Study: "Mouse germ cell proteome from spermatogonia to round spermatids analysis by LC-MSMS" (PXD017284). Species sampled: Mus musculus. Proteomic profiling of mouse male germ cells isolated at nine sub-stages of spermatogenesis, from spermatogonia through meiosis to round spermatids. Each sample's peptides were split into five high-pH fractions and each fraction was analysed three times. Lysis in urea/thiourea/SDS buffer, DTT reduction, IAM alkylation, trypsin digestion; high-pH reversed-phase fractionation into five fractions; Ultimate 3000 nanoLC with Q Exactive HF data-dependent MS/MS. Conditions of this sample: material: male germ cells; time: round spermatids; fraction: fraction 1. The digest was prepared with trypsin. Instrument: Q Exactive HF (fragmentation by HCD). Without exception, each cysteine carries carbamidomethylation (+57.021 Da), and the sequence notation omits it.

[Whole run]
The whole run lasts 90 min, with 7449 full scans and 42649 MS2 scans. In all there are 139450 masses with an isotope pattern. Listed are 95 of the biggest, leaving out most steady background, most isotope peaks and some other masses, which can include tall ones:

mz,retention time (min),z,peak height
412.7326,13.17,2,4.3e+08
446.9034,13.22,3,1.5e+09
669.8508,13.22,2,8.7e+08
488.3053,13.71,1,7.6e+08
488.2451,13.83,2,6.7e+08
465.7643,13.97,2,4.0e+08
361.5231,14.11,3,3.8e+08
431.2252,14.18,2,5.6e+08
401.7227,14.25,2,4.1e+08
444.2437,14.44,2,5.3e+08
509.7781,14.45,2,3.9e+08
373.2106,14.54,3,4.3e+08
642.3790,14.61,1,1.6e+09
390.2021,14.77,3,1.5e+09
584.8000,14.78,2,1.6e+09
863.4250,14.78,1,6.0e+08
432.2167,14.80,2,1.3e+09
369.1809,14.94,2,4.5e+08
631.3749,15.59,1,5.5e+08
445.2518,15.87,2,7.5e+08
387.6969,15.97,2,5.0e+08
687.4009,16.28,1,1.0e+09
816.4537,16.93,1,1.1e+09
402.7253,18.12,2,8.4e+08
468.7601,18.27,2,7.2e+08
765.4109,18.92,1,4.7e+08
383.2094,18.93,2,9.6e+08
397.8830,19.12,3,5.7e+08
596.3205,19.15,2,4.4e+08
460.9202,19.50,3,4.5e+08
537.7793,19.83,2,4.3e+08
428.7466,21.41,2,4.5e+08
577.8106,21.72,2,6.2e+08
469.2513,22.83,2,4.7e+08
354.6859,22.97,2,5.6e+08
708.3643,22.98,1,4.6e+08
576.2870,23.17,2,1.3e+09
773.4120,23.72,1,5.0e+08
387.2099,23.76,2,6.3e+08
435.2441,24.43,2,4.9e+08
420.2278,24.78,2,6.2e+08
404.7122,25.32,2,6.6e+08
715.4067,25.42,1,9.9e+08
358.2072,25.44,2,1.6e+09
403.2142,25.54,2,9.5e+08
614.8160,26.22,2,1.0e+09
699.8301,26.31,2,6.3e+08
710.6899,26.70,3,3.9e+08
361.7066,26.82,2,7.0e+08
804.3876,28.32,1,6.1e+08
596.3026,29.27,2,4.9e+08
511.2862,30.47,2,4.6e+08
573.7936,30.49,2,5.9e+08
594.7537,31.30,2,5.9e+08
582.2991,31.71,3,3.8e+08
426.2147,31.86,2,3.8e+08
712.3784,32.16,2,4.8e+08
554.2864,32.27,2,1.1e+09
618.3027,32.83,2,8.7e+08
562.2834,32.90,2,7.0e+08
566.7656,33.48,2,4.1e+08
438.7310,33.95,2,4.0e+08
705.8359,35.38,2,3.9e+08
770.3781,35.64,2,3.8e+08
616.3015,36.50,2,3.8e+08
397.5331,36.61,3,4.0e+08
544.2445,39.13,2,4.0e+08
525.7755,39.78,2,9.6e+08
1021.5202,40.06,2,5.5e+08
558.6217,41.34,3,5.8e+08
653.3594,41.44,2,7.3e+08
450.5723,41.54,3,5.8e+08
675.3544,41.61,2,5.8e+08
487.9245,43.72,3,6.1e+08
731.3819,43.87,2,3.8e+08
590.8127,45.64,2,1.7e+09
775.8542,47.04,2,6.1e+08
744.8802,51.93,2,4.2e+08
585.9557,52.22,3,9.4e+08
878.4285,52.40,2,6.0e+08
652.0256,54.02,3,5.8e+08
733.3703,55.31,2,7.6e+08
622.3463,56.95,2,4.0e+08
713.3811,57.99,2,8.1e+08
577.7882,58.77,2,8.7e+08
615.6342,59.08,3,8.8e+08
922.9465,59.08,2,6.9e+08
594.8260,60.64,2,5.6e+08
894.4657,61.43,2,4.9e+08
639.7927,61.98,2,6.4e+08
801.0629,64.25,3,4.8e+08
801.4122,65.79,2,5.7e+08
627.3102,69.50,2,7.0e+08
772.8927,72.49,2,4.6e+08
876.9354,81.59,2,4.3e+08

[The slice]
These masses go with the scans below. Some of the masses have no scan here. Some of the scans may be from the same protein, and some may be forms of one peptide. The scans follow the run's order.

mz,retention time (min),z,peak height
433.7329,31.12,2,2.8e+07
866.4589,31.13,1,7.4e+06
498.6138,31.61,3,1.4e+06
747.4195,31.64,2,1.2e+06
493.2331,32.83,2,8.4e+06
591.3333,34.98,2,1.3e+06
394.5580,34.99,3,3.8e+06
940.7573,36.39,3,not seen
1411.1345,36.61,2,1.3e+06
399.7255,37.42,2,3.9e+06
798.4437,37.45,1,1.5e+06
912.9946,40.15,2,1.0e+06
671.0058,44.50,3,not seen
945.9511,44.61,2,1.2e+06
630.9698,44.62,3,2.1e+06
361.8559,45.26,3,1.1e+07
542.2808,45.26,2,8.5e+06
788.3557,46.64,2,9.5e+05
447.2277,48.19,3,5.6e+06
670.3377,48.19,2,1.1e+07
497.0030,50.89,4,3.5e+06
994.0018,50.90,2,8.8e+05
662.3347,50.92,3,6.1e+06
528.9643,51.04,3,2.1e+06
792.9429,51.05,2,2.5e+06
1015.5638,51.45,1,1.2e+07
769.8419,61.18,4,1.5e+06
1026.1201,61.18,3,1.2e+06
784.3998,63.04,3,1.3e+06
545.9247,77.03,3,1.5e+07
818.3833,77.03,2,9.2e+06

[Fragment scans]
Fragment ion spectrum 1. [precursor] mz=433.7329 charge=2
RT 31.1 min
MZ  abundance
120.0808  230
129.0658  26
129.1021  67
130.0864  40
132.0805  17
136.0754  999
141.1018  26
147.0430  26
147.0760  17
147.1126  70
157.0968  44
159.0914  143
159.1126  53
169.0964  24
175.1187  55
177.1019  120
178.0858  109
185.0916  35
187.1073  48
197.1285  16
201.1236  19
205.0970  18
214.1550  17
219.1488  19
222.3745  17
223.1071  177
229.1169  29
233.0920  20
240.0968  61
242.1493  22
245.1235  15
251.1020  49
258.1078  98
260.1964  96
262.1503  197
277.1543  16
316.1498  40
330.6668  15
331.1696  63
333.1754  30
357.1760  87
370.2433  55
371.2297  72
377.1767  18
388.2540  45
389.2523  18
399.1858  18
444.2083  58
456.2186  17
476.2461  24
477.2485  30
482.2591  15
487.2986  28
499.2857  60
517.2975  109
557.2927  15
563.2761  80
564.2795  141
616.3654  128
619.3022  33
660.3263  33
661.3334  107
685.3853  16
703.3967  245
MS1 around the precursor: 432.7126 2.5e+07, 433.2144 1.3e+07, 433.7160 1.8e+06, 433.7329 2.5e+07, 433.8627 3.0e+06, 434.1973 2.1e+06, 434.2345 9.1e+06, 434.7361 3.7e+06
Marked peaks: 129.1021 (y1-H2O), 130.0864 (y1-NH3), 136.0754 (imm Y), 147.1126 (y1), 159.1126 (int. SV-CO), 169.0964 (int. SV-H2O), 187.1073 (int. SV), 201.1236 (int. VE-CO), 214.1550 (int. QL-CO), 223.1071 (a2), 229.1169 (int. VE), 233.0920 (b2-H2O), 240.0968 (int. EQ-H2O), 242.1493 (int. QL), 251.1020 (b2), 258.1078 (int. EQ), 260.1964 (y2), 316.1498 (int. SVE), 357.1760 (int. VEQ), 370.2433 (y3-H2O), 371.2297 (y3-NH3), 388.2540 (y3), 444.2083 (int. SVEQ), 499.2857 (y4-H2O), 517.2975 (y4), 616.3654 (y5), 685.3853 (y6-H2O), 703.3967 (y6)
Sequences that fit:
  YSVEQLK (0.99)
Protein: Protein phosphatase Slingshot homolog 2 (Ssh2, Q5SW75)
Probable second peptide in the scan: GFPSVDSR (2+, m/z 432.71): 175.1187 (y1), 205.0970 (b2), 262.1503 (y2), 377.1767 (y3), 476.2461 (y4), 563.2761 (y5), 660.3263 (y6)

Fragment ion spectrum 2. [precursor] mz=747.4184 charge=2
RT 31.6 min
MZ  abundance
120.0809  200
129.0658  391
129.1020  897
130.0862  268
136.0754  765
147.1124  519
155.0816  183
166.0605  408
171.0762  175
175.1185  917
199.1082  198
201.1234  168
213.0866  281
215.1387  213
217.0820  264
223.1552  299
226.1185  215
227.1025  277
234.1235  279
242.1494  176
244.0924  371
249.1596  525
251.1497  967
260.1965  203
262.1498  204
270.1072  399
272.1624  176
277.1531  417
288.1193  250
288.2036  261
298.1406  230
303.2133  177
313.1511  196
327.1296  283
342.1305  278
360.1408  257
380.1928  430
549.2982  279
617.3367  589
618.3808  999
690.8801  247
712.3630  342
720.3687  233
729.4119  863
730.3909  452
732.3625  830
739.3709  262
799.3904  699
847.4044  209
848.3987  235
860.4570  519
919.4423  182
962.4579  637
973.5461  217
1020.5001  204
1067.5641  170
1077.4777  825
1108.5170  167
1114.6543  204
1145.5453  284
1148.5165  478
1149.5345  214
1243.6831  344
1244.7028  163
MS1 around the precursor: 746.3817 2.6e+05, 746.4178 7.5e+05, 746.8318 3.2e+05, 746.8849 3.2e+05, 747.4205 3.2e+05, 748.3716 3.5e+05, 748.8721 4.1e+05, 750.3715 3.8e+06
Marked peaks: 129.1020 (y1-H2O), 130.0862 (y1-NH3), 147.1124 (y1), 223.1552 (a2), 251.1497 (b2), 260.1965 (y2), 380.1928 (b3), 690.8801 (y11²⁺), 1114.6543 (y9), 1243.6831 (y10)
Sequences that fit:
  LHELEKENLQLK (0.90)
Protein: Girdin (Ccdc88a, Q5SNZ0)
Probable second peptide in the scan: GADTADYSYSTVSR (2+, m/z 746.83): 129.0658 (b2), 175.1185 (y1), 244.0924 (b3), 262.1498 (y2), 549.2982 (y5), 712.3630 (y6), 799.3904 (y7), 962.4579 (y8), 1077.4777 (y9), 1148.5165 (y10)

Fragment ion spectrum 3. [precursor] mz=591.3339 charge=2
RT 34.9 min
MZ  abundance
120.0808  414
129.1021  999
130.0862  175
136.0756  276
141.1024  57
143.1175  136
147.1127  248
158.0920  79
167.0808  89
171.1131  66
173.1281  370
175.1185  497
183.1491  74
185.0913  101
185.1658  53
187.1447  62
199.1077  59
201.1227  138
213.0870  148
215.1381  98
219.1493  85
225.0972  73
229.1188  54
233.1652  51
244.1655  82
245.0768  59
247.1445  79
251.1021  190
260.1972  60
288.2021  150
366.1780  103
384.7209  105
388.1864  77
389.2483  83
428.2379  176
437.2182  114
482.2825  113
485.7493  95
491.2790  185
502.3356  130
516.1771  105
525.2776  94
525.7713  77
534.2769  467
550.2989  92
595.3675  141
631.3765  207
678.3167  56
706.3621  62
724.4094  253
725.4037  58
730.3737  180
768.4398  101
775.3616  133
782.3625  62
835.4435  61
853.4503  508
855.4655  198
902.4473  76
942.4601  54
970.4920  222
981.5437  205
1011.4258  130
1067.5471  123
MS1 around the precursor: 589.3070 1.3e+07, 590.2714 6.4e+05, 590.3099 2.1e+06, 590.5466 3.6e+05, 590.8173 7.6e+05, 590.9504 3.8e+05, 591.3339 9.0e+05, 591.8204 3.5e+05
Marked peaks: 158.0920 (y1-NH3), 173.1281 (a2), 175.1185 (y1), 201.1227 (b2), 288.2021 (y2), 482.2825 (y4), 491.2790 (y8²⁺), 595.3675 (y5), 724.4094 (y6), 835.4435 (y7-H2O), 853.4503 (y7), 981.5437 (y8)
Sequences that fit:
  SLKEELGHLR (0.99)
Protein: Centrosomal protein CCDC61 (Ccdc61, Q3UJV1)

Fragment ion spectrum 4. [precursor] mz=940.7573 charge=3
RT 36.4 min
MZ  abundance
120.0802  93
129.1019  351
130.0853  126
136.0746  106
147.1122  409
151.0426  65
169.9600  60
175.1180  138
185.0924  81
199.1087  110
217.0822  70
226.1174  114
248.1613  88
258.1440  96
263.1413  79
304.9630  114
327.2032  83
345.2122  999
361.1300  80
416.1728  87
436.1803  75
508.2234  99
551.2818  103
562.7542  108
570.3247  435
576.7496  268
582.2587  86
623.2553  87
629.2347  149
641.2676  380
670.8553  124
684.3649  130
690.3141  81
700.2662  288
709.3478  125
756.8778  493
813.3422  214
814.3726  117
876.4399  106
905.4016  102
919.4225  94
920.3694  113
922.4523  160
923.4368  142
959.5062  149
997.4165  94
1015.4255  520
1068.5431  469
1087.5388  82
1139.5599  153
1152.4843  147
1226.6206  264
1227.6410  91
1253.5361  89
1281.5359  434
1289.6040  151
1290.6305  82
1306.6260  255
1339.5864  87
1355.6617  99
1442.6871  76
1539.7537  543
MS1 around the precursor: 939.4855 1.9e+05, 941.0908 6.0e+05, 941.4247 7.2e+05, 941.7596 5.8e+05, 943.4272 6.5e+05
Marked peaks: 129.1019 (y1-H2O), 130.0853 (y1-NH3), 147.1122 (y1), 185.0924 (int. PS), 199.1087 (int. PT), 217.0822 (b2), 226.1174 (int. PQ), 248.1613 (y2), 327.2032 (y3-H2O), 345.2122 (y3), 361.1300 (b4), 508.2234 (b10²⁺), 570.3247 (y5), 576.7496 (b11²⁺), 629.2347 (b6), 641.2676 (b12²⁺), 684.3649 (y6), 700.2662 (b7), 813.3422 (b8), 997.4165 (b10-H2O), 1015.4255 (b10), 1068.5431 (y10), 1087.5388 (y21-H2O²⁺), 1139.5599 (y11), 1152.4843 (b11), 1226.6206 (y12), 1253.5361 (a12), 1281.5359 (b12), 1355.6617 (y13), 1442.6871 (y14), 1539.7537 (y15)
Sequences that fit:
  TDSGMHALMAHEPSESAGAQQNPQPTK (0.99)
Protein: Protein phosphatase Slingshot homolog 2 (Ssh2, Q5SW75)

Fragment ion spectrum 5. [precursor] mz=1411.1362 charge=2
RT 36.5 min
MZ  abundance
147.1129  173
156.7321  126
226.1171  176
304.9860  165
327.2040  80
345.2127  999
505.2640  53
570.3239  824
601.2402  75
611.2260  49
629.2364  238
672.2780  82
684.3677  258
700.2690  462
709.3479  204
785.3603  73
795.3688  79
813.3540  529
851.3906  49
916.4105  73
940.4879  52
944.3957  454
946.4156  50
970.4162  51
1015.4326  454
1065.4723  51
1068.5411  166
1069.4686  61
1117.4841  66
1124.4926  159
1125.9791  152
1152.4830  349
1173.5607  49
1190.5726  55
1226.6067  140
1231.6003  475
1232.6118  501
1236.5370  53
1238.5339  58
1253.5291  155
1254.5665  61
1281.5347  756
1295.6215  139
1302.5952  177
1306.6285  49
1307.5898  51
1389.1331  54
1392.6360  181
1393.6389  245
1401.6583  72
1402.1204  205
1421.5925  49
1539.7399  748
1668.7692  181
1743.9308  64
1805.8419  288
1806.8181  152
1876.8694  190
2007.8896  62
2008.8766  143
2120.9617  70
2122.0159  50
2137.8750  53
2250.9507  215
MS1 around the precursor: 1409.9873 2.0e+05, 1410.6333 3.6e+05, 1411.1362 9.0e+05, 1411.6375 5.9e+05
Marked peaks: 147.1129 (y1), 226.1171 (int. PQ), 327.2040 (y3-H2O), 345.2127 (y3), 570.3239 (y5), 601.2402 (a6), 611.2260 (b6-H2O), 629.2364 (b6), 672.2780 (a7), 684.3677 (y6), 700.2690 (b7), 785.3603 (a8), 813.3540 (b8), 940.4879 (y8), 944.3957 (b9), 1015.4326 (b10), 1068.5411 (y10), 1124.4926 (a11), 1125.9791 (b22²⁺), 1152.4830 (b11), 1226.6067 (y12), 1238.5339 (b24²⁺), 1281.5347 (b12), 1302.5952 (y25²⁺), 1402.1204 (precursor-NH3²⁺), 1539.7399 (y15), 1668.7692 (y16), 1805.8419 (y17), 1876.8694 (y18), 2250.9507 (b22)
Sequences that fit:
  TDSGMHALMAHEPSESAGAQQNPQPTK isolated at M+1 (0.99)
Protein: Protein phosphatase Slingshot homolog 2 (Ssh2, Q5SW75)

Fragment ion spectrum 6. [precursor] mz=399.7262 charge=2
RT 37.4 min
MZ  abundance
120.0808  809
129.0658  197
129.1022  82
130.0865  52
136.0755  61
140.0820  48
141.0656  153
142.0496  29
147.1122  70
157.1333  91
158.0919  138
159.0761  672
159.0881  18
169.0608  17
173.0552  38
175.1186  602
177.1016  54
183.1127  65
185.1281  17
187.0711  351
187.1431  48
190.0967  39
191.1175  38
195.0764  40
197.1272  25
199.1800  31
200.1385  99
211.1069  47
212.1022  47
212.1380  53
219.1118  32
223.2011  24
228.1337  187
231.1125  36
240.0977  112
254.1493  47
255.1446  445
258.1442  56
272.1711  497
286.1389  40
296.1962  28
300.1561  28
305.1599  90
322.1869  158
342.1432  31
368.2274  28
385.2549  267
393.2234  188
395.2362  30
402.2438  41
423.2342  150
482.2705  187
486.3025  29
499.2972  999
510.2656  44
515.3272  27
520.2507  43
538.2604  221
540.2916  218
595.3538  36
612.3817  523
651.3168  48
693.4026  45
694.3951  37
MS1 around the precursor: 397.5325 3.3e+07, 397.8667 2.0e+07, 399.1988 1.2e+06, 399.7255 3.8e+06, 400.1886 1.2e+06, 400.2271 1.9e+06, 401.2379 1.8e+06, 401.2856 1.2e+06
Marked peaks: 157.1333 (int. AL-CO), 158.0919 (y1-NH3), 159.0761 (a2), 169.0608 (b2-H2O), 175.1186 (y1), 185.1281 (int. AL), 187.0711 (b2), 200.1385 (int. LN-CO), 228.1337 (int. LN), 255.1446 (y2-NH3), 272.1711 (y2), 300.1561 (b3), 368.2274 (y3-NH3), 385.2549 (y3), 482.2705 (y4-NH3), 499.2972 (y4), 595.3538 (y5-NH3), 612.3817 (y5)
Sequences that fit:
  DALNIPR (0.99)
Protein: Dual specificity protein phosphatase 13B (Dusp13b, Q9QYJ7)

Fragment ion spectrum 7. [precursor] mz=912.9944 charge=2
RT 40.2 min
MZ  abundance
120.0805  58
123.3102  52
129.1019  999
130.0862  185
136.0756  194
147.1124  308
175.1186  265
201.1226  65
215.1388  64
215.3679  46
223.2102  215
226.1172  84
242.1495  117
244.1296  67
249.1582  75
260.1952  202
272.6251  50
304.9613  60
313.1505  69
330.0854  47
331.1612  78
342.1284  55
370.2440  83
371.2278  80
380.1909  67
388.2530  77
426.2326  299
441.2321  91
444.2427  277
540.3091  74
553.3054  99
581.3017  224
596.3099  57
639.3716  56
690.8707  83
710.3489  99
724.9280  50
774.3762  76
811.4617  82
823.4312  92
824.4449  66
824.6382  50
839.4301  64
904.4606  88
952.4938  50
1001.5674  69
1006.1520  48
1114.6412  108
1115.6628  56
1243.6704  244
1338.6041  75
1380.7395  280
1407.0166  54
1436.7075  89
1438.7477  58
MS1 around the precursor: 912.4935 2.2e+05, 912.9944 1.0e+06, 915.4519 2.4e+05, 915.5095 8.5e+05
Marked peaks: 129.1019 (y1-H2O), 130.0862 (y1-NH3), 147.1124 (y1), 242.1495 (int. LQ), 244.1296 (int. DK), 260.1952 (y2), 313.1505 (b3-H2O), 331.1612 (b3), 370.2440 (y3-H2O), 371.2278 (y3-NH3), 380.1909 (int. LHE), 388.2530 (y3), 426.2326 (b4-H2O), 444.2427 (b4), 553.3054 (a5), 581.3017 (b5), 596.3099 (b10-H2O²⁺), 690.8707 (y11²⁺), 710.3489 (b6), 774.3762 (b13-NH3²⁺), 811.4617 (y13²⁺), 823.4312 (b7), 839.4301 (b14²⁺), 1001.5674 (y8), 1114.6412 (y9), 1243.6704 (y10), 1380.7395 (y11), 1436.7075 (b12)
Sequences that fit:
  SDKLHELEKENLQLK isolated at M+1 (0.99)
Protein: Girdin (Ccdc88a, Q5SNZ0)

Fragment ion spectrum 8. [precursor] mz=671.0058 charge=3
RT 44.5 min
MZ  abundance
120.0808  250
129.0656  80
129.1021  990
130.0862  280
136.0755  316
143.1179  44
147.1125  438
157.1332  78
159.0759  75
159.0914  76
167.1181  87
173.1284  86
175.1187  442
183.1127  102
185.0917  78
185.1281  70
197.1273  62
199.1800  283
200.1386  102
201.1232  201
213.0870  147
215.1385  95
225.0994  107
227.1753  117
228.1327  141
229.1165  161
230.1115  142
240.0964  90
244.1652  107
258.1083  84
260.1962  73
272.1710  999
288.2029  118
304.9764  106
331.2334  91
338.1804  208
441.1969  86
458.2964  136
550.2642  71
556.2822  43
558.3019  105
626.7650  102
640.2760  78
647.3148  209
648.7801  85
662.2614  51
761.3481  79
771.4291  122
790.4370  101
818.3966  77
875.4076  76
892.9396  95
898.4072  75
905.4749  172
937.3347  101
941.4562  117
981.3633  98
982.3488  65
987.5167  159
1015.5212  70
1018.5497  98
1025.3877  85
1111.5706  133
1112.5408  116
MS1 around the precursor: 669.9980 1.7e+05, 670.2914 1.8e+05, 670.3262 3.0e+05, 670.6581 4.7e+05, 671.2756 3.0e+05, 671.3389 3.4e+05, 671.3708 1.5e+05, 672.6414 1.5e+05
Marked peaks: 175.1187 (y1), 199.1800 (a2), 227.1753 (b2), 272.1710 (y5-H2O²⁺), 288.2029 (y2), 790.4370 (y7), 905.4749 (y8), 1018.5497 (y9)
Sequences that fit:
  ILEQENEHLN(+0.98)QTVSSLR (0.70)
Protein: Girdin (Ccdc88a, Q5SNZ0), if the peptide is right

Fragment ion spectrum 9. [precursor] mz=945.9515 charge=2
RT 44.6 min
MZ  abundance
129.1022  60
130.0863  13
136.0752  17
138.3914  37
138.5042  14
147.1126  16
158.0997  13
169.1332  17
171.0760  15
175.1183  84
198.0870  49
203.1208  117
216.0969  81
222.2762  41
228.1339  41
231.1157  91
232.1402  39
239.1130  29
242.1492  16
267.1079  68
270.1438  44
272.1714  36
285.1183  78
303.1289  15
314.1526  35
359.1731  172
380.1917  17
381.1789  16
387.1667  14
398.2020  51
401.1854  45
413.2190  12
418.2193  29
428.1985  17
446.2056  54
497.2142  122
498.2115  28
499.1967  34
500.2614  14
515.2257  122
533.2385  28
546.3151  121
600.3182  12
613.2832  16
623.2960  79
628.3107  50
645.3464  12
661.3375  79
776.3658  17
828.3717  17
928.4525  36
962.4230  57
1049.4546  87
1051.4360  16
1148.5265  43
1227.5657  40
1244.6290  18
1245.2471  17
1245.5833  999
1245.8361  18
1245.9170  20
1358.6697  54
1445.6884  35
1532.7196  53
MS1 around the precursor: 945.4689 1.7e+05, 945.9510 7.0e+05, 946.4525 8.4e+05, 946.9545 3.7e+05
Marked peaks: 175.1183 (y1), 198.0870 (int. QS-H2O), 203.1208 (a2), 216.0969 (int. QS), 228.1339 (int. VQ), 231.1157 (b2), 232.1402 (y2), 285.1183 (int. QSS-H2O), 303.1289 (int. QSS), 359.1731 (b3), 401.1854 (y3-NH3), 418.2193 (y3), 428.1985 (b4-H2O), 446.2056 (b4), 515.2257 (b5-H2O), 533.2385 (b5), 546.3151 (y4), 623.2960 (y11²⁺), 628.3107 (b6-H2O), 661.3375 (y5), 776.3658 (y6), 962.4230 (y8), 1049.4546 (y9), 1148.5265 (y10), 1227.5657 (y11-H2O), 1245.5833 (y11), 1358.6697 (y12), 1445.6884 (y13), 1532.7196 (y14)
Sequences that fit:
  MVQSSIPVSGEDDKWGR (0.99)
Protein: Girdin (Ccdc88a, Q5SNZ0)

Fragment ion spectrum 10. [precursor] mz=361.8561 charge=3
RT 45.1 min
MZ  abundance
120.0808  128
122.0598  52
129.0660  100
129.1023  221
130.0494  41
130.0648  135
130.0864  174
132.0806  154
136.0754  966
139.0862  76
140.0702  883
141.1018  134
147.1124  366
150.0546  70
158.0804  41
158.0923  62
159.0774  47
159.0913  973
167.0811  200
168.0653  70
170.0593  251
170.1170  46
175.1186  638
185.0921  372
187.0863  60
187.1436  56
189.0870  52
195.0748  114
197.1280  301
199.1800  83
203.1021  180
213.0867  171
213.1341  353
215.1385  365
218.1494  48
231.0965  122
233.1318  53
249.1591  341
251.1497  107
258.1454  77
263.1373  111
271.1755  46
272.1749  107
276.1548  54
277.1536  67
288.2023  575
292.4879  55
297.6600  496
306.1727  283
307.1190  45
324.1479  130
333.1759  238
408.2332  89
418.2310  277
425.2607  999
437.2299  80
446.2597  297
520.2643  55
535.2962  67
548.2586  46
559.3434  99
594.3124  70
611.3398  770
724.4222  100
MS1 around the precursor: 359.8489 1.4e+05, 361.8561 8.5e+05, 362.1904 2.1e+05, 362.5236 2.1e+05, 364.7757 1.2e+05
Marked peaks: 158.0923 (y1-NH3), 159.0913 (imm W), 175.1186 (y1), 203.1021 (a2), 213.0867 (b2-H2O), 213.1341 (y3²⁺), 231.0965 (b2), 251.1497 (int. HL), 271.1755 (y2-NH3), 288.2023 (y2), 297.6600 (y4-NH3²⁺), 306.1727 (y4²⁺), 408.2332 (y3-NH3), 418.2310 (y6-H2O²⁺), 425.2607 (y3), 437.2299 (int. IWH), 594.3124 (y4-NH3), 611.3398 (y4), 724.4222 (y5)
Sequences that fit:
  ETEIWHLR (0.99)
Protein: Centrosomal protein CCDC61 (Ccdc61, Q3UJV1)

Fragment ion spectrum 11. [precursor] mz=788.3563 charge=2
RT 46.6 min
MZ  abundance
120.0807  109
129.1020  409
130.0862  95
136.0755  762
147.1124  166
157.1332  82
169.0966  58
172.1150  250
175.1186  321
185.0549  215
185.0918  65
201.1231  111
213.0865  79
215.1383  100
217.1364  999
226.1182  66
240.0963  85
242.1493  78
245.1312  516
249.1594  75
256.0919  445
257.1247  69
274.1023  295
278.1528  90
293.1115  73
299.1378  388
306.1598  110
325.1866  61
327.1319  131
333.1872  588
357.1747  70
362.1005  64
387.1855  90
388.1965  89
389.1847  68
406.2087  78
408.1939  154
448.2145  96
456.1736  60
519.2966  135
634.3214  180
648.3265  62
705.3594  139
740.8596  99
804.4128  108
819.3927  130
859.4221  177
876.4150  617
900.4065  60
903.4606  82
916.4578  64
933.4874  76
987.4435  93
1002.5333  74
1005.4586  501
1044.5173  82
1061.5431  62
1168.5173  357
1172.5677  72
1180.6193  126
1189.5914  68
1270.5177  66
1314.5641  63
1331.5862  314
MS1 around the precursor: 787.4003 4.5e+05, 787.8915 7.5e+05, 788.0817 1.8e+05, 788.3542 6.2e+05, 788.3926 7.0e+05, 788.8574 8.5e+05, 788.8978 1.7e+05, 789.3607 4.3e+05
Marked peaks: 136.0755 (imm Y), 175.1186 (y1), 201.1231 (int. SL), 217.1364 (a2), 245.1312 (b2), 256.0919 (int. DGT-H2O), 274.1023 (int. DGT), 293.1115 (int. YE), 299.1378 (int. YY-CO), 327.1319 (int. YY), 333.1872 (y3), 387.1855 (int. LDGT), 408.1939 (b3), 448.2145 (y4), 456.1736 (int. YYE), 648.3265 (y6), 819.3927 (y8), 876.4150 (y9), 987.4435 (y10-H2O), 1005.4586 (y10), 1168.5173 (y11), 1314.5641 (y12-NH3), 1331.5862 (y12)
Sequences that fit:
  MIYYEGGNSLDGTR (0.99)
Protein: Zinc finger protein 62 (Zfp62, Q8C827)

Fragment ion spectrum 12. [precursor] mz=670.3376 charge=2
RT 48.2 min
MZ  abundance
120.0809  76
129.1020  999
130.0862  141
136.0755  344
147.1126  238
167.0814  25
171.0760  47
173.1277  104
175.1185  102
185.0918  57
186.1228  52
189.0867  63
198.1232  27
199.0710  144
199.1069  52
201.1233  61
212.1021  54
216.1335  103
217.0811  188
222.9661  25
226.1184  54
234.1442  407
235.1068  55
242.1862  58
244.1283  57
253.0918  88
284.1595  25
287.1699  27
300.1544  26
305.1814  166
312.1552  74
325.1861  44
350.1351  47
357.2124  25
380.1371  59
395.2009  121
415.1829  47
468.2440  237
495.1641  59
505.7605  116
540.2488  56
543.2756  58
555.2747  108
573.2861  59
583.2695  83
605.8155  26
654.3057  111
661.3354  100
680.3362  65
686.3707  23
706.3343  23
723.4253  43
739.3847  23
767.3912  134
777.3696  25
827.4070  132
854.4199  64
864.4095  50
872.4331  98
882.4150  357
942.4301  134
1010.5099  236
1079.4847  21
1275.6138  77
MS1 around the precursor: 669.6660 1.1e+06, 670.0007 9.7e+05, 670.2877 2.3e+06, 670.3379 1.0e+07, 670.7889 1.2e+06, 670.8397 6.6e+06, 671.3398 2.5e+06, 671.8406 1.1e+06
Marked peaks: 129.1020 (y1-H2O), 130.0862 (y1-NH3), 136.0755 (imm Y), 147.1126 (y1), 173.1277 (int. SI-CO), 189.0867 (a2), 199.0710 (b2-H2O), 201.1233 (int. SI), 216.1335 (y2-H2O), 217.0811 (b2), 234.1442 (y2), 235.1068 (int. YA), 242.1862 (int. IK), 244.1283 (int. KD), 287.1699 (y3-H2O), 300.1544 (int. DLA), 305.1814 (y3), 312.1552 (b3-H2O), 350.1351 (int. ADY), 357.2124 (int. IKD), 415.1829 (int. DLAD), 468.2440 (y4), 505.7605 (y9²⁺), 555.2747 (b5-H2O), 573.2861 (b5), 583.2695 (y5), 605.8155 (y11²⁺), 654.3057 (y6), 661.3354 (precursor-H2O²⁺), 686.3707 (b6), 767.3912 (y7), 854.4199 (b8-H2O), 864.4095 (y8-H2O), 872.4331 (b8), 882.4150 (y8), 1010.5099 (y9)
Sequences that fit:
  ESIKDLADYASK (0.99)
Protein: Ubiquitin conjugation factor E4 (Ube4a, G3X9Y5)
Probable second peptide in the scan: EMHDFGLDGYR (2+, m/z 670.29): 175.1185 (y1), 395.2009 (y3), 680.3362 (y6), 827.4070 (y7), 942.4301 (y8), 1079.4847 (y9)

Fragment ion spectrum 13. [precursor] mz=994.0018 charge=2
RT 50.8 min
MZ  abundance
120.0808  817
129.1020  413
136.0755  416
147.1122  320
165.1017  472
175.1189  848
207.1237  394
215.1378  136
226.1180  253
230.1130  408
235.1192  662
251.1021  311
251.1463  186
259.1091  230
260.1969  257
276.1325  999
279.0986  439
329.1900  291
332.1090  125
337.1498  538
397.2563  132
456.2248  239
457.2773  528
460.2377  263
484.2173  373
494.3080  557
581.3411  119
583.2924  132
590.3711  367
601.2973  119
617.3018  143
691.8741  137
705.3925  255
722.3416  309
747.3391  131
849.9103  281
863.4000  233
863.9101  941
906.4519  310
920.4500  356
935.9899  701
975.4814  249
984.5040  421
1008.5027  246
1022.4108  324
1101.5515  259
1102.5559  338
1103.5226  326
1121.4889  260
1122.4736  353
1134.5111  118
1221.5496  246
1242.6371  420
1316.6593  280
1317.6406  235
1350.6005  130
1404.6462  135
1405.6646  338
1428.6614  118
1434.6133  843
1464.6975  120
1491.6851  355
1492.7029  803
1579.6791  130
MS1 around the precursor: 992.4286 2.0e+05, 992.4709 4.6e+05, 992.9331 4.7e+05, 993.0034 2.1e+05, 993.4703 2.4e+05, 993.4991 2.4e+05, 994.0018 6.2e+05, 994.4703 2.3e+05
Marked peaks: 129.1020 (y1-H2O), 136.0755 (imm Y), 147.1122 (y1), 251.1021 (a2), 260.1969 (y2), 279.0986 (b2), 397.2563 (y3), 494.3080 (y4), 581.3411 (y5), 863.4000 (b15²⁺), 984.5040 (precursor-NH3²⁺), 1101.5515 (b9), 1102.5559 (b9 iso1), 1404.6462 (b12), 1491.6851 (b13)
Sequences that fit:
  DYLPDRELVSSESPHLK isolated at M+2 (0.90)
Protein: Protein phosphatase Slingshot homolog 2 (Ssh2, Q5SW75)

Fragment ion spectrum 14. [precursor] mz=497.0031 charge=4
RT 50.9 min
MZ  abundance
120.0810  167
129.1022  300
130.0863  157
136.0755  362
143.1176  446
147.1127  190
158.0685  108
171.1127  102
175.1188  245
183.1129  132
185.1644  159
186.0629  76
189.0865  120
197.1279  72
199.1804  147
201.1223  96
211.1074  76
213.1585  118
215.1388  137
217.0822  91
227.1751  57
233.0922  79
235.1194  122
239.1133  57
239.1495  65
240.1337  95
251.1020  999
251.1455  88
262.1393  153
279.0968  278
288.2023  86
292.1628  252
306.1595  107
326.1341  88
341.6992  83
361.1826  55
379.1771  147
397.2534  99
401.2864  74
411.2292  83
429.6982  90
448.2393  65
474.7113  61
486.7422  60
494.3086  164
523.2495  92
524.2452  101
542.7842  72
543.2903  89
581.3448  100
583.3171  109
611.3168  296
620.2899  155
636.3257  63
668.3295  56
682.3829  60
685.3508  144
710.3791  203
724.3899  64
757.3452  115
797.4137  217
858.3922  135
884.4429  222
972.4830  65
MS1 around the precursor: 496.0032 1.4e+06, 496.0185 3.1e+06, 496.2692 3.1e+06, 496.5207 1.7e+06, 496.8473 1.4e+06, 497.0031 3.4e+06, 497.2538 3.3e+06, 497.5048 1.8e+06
Marked peaks: 129.1022 (y1-H2O), 130.0863 (y1-NH3), 136.0755 (imm Y), 147.1127 (y1), 251.1020 (a2), 279.0968 (b2), 397.2534 (y3), 494.3086 (y4), 581.3448 (y5), 611.3168 (int. PDREL), 710.3791 (y6), 797.4137 (y7), 884.4429 (y8)
Sequences that fit:
  DYLPDRELVSSESPHLK (0.99)
Protein: Protein phosphatase Slingshot homolog 2 (Ssh2, Q5SW75)
Probable second peptide in the scan: GLQKEEIVLLTHGDSVDK (4+, m/z 496.02): 171.1127 (b2), 262.1393 (y2), 448.2393 (y4), 620.2899 (y6), 685.3508 (b6), 757.3452 (y7), 858.3922 (y8)

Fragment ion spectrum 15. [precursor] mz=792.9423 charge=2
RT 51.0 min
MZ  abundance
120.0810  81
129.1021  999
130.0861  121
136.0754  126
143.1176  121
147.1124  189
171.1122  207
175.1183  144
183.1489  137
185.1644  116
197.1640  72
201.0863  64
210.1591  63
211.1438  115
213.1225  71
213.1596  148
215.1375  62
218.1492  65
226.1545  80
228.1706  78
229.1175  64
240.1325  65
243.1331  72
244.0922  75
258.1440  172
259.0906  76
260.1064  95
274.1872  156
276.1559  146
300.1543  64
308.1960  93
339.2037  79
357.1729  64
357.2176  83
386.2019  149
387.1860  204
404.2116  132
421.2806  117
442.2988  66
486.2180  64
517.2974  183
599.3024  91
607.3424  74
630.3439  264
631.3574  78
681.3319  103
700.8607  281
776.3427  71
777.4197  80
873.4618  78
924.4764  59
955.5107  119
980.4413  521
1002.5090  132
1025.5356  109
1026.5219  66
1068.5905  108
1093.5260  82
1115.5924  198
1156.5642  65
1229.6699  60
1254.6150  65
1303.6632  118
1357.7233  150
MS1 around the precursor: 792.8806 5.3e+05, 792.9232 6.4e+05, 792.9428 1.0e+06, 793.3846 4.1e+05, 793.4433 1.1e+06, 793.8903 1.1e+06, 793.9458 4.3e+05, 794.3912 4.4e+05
Marked peaks: 129.1021 (y1-H2O), 130.0861 (y1-NH3), 147.1124 (y1), 210.1591 (b2-H2O), 211.1438 (b2-NH3), 228.1706 (b2), 258.1440 (y2-H2O), 276.1559 (y2), 339.2037 (b3-H2O), 357.2176 (b3), 386.2019 (y3-H2O), 387.1860 (y3-NH3), 404.2116 (y3), 486.2180 (int. LENE), 517.2974 (y4), 873.4618 (y7), 955.5107 (b8), 1002.5090 (y8), 1068.5905 (b9), 1115.5924 (y9), 1357.7233 (y11)
Sequences that fit:
  KVEILENEIIQEK (0.99)
Protein: Girdin (Ccdc88a, Q5SNZ0)

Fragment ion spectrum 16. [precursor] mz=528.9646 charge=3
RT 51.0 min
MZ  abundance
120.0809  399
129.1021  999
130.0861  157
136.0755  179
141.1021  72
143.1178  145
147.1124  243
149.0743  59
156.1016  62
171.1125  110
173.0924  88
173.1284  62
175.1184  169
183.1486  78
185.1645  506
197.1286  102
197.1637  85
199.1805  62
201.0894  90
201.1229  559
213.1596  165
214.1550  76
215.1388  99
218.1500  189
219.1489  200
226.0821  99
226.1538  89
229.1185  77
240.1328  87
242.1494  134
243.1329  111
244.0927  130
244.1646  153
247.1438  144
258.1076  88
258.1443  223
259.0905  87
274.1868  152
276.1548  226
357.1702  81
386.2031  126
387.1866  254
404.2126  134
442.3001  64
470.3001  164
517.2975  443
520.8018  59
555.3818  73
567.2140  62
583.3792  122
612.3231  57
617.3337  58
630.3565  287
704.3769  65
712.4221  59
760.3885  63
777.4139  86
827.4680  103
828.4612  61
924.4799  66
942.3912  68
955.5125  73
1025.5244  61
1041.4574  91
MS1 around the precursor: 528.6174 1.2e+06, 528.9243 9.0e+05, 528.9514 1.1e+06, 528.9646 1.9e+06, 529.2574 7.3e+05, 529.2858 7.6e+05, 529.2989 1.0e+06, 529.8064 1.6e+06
The same neutral mass as scan 15, at another charge and at about the same time. The peaks in common include that scan's b8, y1, y2, y3 and y4.
Marked peaks: 129.1021 (y1-H2O), 130.0861 (y1-NH3), 147.1124 (y1), 258.1443 (y2-H2O), 276.1548 (y2), 386.2031 (y3-H2O), 387.1866 (y3-NH3), 404.2126 (y3), 442.3001 (a4), 470.3001 (b4), 517.2975 (y4), 555.3818 (a5), 583.3792 (b5), 712.4221 (b6), 955.5125 (b8)
Sequences that fit:
  KVEILENEIIQEK (0.99)
Protein: Girdin (Ccdc88a, Q5SNZ0)

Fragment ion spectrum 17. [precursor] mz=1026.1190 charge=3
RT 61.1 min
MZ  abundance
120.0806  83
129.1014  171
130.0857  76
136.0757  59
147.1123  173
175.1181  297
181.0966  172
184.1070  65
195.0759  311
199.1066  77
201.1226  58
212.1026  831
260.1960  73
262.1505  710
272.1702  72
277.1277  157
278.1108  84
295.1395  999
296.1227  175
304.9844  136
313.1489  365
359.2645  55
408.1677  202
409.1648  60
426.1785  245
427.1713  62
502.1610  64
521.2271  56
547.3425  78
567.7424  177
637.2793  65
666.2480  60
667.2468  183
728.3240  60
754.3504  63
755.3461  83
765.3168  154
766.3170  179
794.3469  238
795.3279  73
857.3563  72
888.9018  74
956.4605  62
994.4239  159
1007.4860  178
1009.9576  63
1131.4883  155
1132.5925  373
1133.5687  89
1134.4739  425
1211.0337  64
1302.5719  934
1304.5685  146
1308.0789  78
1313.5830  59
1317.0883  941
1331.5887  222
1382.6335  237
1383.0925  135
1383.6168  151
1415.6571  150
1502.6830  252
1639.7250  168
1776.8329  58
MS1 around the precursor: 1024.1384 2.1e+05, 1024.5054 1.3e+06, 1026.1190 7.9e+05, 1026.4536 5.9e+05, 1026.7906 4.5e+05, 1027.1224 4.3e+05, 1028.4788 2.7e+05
Marked peaks: 175.1181 (y1), 181.0966 (int. PT-H2O), 184.1070 (a2), 195.0759 (b2-NH3), 199.1066 (int. PT), 201.1226 (int. SL), 212.1026 (b2), 262.1505 (y2), 295.1395 (b3-H2O), 296.1227 (b3-NH3), 313.1489 (b3), 426.1785 (b4-H2O), 427.1713 (b4-NH3), 502.1610 (int. PDCE), 521.2271 (y5), 567.7424 (y10²⁺), 728.3240 (int. PDCELL), 794.3469 (y7), 888.9018 (y16²⁺), 1009.9576 (y18²⁺), 1134.4739 (y10), 1211.0337 (y21²⁺), 1302.5719 (y12), 1308.0789 (y23-H2O²⁺), 1317.0883 (y23²⁺), 1382.6335 (y24²⁺), 1415.6571 (y13), 1502.6830 (y14), 1639.7250 (y15), 1776.8329 (y16)
Sequences that fit:
  NPTMPDCELLEHHSLPAPQDCLGSDSR (0.99)
Protein: Protein phosphatase Slingshot homolog 2 (Ssh2, Q5SW75)

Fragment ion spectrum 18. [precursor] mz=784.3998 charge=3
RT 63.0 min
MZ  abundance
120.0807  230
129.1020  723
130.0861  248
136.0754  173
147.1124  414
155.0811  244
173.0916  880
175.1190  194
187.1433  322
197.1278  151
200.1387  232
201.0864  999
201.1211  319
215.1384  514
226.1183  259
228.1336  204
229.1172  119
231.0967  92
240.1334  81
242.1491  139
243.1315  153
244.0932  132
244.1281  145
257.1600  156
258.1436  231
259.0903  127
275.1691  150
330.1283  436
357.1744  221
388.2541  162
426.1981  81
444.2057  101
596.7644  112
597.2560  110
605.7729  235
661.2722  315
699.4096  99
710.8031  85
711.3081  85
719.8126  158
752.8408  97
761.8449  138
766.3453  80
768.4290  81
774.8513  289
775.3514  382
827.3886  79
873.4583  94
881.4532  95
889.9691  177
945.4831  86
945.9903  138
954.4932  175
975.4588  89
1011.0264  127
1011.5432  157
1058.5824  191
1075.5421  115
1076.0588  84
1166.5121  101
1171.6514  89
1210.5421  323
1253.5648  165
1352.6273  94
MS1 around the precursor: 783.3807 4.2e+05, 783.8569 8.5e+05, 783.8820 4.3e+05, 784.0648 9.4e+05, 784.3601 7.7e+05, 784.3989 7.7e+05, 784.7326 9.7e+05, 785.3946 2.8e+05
Marked peaks: 129.1020 (y1-H2O), 130.0861 (y1-NH3), 147.1124 (y1), 173.0916 (a2), 201.0864 (b2), 257.1600 (y2-H2O), 258.1436 (y2-NH3), 275.1691 (y2), 330.1283 (b3), 357.1744 (int. LEN), 388.2541 (y3), 768.4290 (y13²⁺), 873.4583 (y7), 881.4532 (y15-NH3²⁺), 889.9691 (y15²⁺), 945.4831 (y16-H2O²⁺), 945.9903 (y16-NH3²⁺), 954.4932 (y16²⁺), 1011.0264 (y17²⁺), 1058.5824 (y9), 1075.5421 (y18²⁺), 1171.6514 (y10)
Sequences that fit:
  AEELENELNHLGKENELLQK isolated at M+1 (0.99)
Protein: Girdin (Ccdc88a, Q5SNZ0)

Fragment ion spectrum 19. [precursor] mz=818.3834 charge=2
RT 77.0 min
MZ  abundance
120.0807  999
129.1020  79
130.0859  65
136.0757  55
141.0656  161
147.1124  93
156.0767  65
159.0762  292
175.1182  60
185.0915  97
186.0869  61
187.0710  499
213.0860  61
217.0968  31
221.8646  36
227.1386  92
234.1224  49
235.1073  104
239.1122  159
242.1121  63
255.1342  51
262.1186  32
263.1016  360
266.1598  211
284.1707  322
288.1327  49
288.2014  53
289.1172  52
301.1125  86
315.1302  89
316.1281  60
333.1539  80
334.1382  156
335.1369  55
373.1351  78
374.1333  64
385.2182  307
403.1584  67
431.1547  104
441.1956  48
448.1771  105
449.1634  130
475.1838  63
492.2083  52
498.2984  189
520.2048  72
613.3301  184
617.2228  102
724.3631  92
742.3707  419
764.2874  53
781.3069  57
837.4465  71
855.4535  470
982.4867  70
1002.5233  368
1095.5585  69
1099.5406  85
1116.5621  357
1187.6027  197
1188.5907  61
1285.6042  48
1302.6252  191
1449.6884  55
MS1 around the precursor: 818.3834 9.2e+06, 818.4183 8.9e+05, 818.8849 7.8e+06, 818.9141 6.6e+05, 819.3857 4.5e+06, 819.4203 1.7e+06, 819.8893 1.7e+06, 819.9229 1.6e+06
Marked peaks: 120.0807 (imm F), 129.1020 (y1-H2O), 130.0859 (y1-NH3), 147.1124 (y1), 159.0762 (a2), 186.0869 (int. AN), 187.0710 (b2), 234.1224 (int. NF-CO), 235.1073 (int. FD-CO), 239.1122 (int. TH), 262.1186 (int. NF), 263.1016 (int. FD), 266.1598 (y2-H2O), 284.1707 (y2), 301.1125 (int. DAN), 316.1281 (b3-H2O), 333.1539 (int. ANF), 334.1382 (b3), 385.2182 (y3), 431.1547 (b4-H2O), 449.1634 (b4), 492.2083 (a5), 498.2984 (y4), 520.2048 (b5), 613.3301 (y5), 617.2228 (b6-NH3), 724.3631 (y6-H2O), 742.3707 (y6), 764.2874 (b7-NH3), 781.3069 (b7), 837.4465 (y7-H2O), 855.4535 (y7), 1002.5233 (y8), 1099.5406 (y9-NH3), 1116.5621 (y9), 1187.6027 (y10), 1285.6042 (y11-NH3), 1302.6252 (y11), 1449.6884 (y12)
Sequences that fit:
  GEFDANFIEDLTHK (0.99)
Protein: Centrosomal protein CCDC61 (Ccdc61, Q3UJV1)

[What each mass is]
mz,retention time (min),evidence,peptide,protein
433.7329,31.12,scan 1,YSVEQLK,Ssh2
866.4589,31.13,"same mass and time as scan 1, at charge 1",YSVEQLK,Ssh2
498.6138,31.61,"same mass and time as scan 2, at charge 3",LHELEKENLQLK,Ccdc88a
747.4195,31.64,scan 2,LHELEKENLQLK,Ccdc88a
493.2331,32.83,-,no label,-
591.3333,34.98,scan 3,SLKEELGHLR,Ccdc61
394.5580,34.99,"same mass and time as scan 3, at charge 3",SLKEELGHLR,Ccdc61
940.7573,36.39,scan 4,TDSGMHALMAHEPSESAGAQQNPQPTK,Ssh2
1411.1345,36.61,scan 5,TDSGMHALMAHEPSESAGAQQNPQPTK isolated at M+1,Ssh2
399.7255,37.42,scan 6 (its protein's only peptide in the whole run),DALNIPR,Dusp13b (rests on one peptide)
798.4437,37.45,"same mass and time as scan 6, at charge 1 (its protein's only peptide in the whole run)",DALNIPR,Dusp13b (rests on one peptide)
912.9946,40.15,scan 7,SDKLHELEKENLQLK isolated at M+1,Ccdc88a
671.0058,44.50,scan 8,ILEQENEHLN(+0.98)QTVSSLR (uncertain),"Ccdc88a, if the peptide is right"
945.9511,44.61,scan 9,MVQSSIPVSGEDDKWGR,Ccdc88a
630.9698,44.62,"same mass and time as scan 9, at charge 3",MVQSSIPVSGEDDKWGR,Ccdc88a
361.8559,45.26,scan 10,ETEIWHLR,Ccdc61
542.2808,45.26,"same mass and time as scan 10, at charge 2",ETEIWHLR,Ccdc61
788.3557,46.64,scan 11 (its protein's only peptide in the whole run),MIYYEGGNSLDGTR,Zfp62 (rests on one peptide)
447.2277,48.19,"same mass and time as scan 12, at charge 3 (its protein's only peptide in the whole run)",ESIKDLADYASK,Ube4a (rests on one peptide)
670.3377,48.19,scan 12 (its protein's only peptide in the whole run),ESIKDLADYASK,Ube4a (rests on one peptide)
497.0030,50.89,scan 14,DYLPDRELVSSESPHLK,Ssh2
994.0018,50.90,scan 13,DYLPDRELVSSESPHLK isolated at M+2,Ssh2
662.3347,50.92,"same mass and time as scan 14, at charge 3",DYLPDRELVSSESPHLK,Ssh2
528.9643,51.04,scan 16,KVEILENEIIQEK,Ccdc88a
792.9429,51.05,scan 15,KVEILENEIIQEK,Ccdc88a
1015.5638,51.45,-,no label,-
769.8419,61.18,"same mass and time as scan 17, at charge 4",NPTMPDCELLEHHSLPAPQDCLGSDSR,Ssh2
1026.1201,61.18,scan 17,NPTMPDCELLEHHSLPAPQDCLGSDSR,Ssh2
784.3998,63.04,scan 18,AEELENELNHLGKENELLQK isolated at M+1,Ccdc88a
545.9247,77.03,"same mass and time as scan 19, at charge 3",GEFDANFIEDLTHK,Ccdc61
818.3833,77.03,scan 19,GEFDANFIEDLTHK,Ccdc61

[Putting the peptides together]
- Scans 1, 4, 5, 13, 14 and 17: 4 peptides of Protein phosphatase Slingshot homolog 2 (Ssh2, Q5SW75). These scans cover residues 951-977, 1271-1287 and 1295-1328 of its 1423 residues.
- Scans 2, 7, 9, 15, 16 and 18: 5 peptides of Girdin (Ccdc88a, Q5SNZ0). These scans cover residues 374-388, 506-518, 627-646 and 1016-1032 of its 1873 residues. Scan 8 may belong here too.
- Scans 3, 10 and 19: 3 peptides of Centrosomal protein CCDC61 (Ccdc61, Q3UJV1). These scans cover residues 44-57, 154-163 and 173-180 of its 511 residues.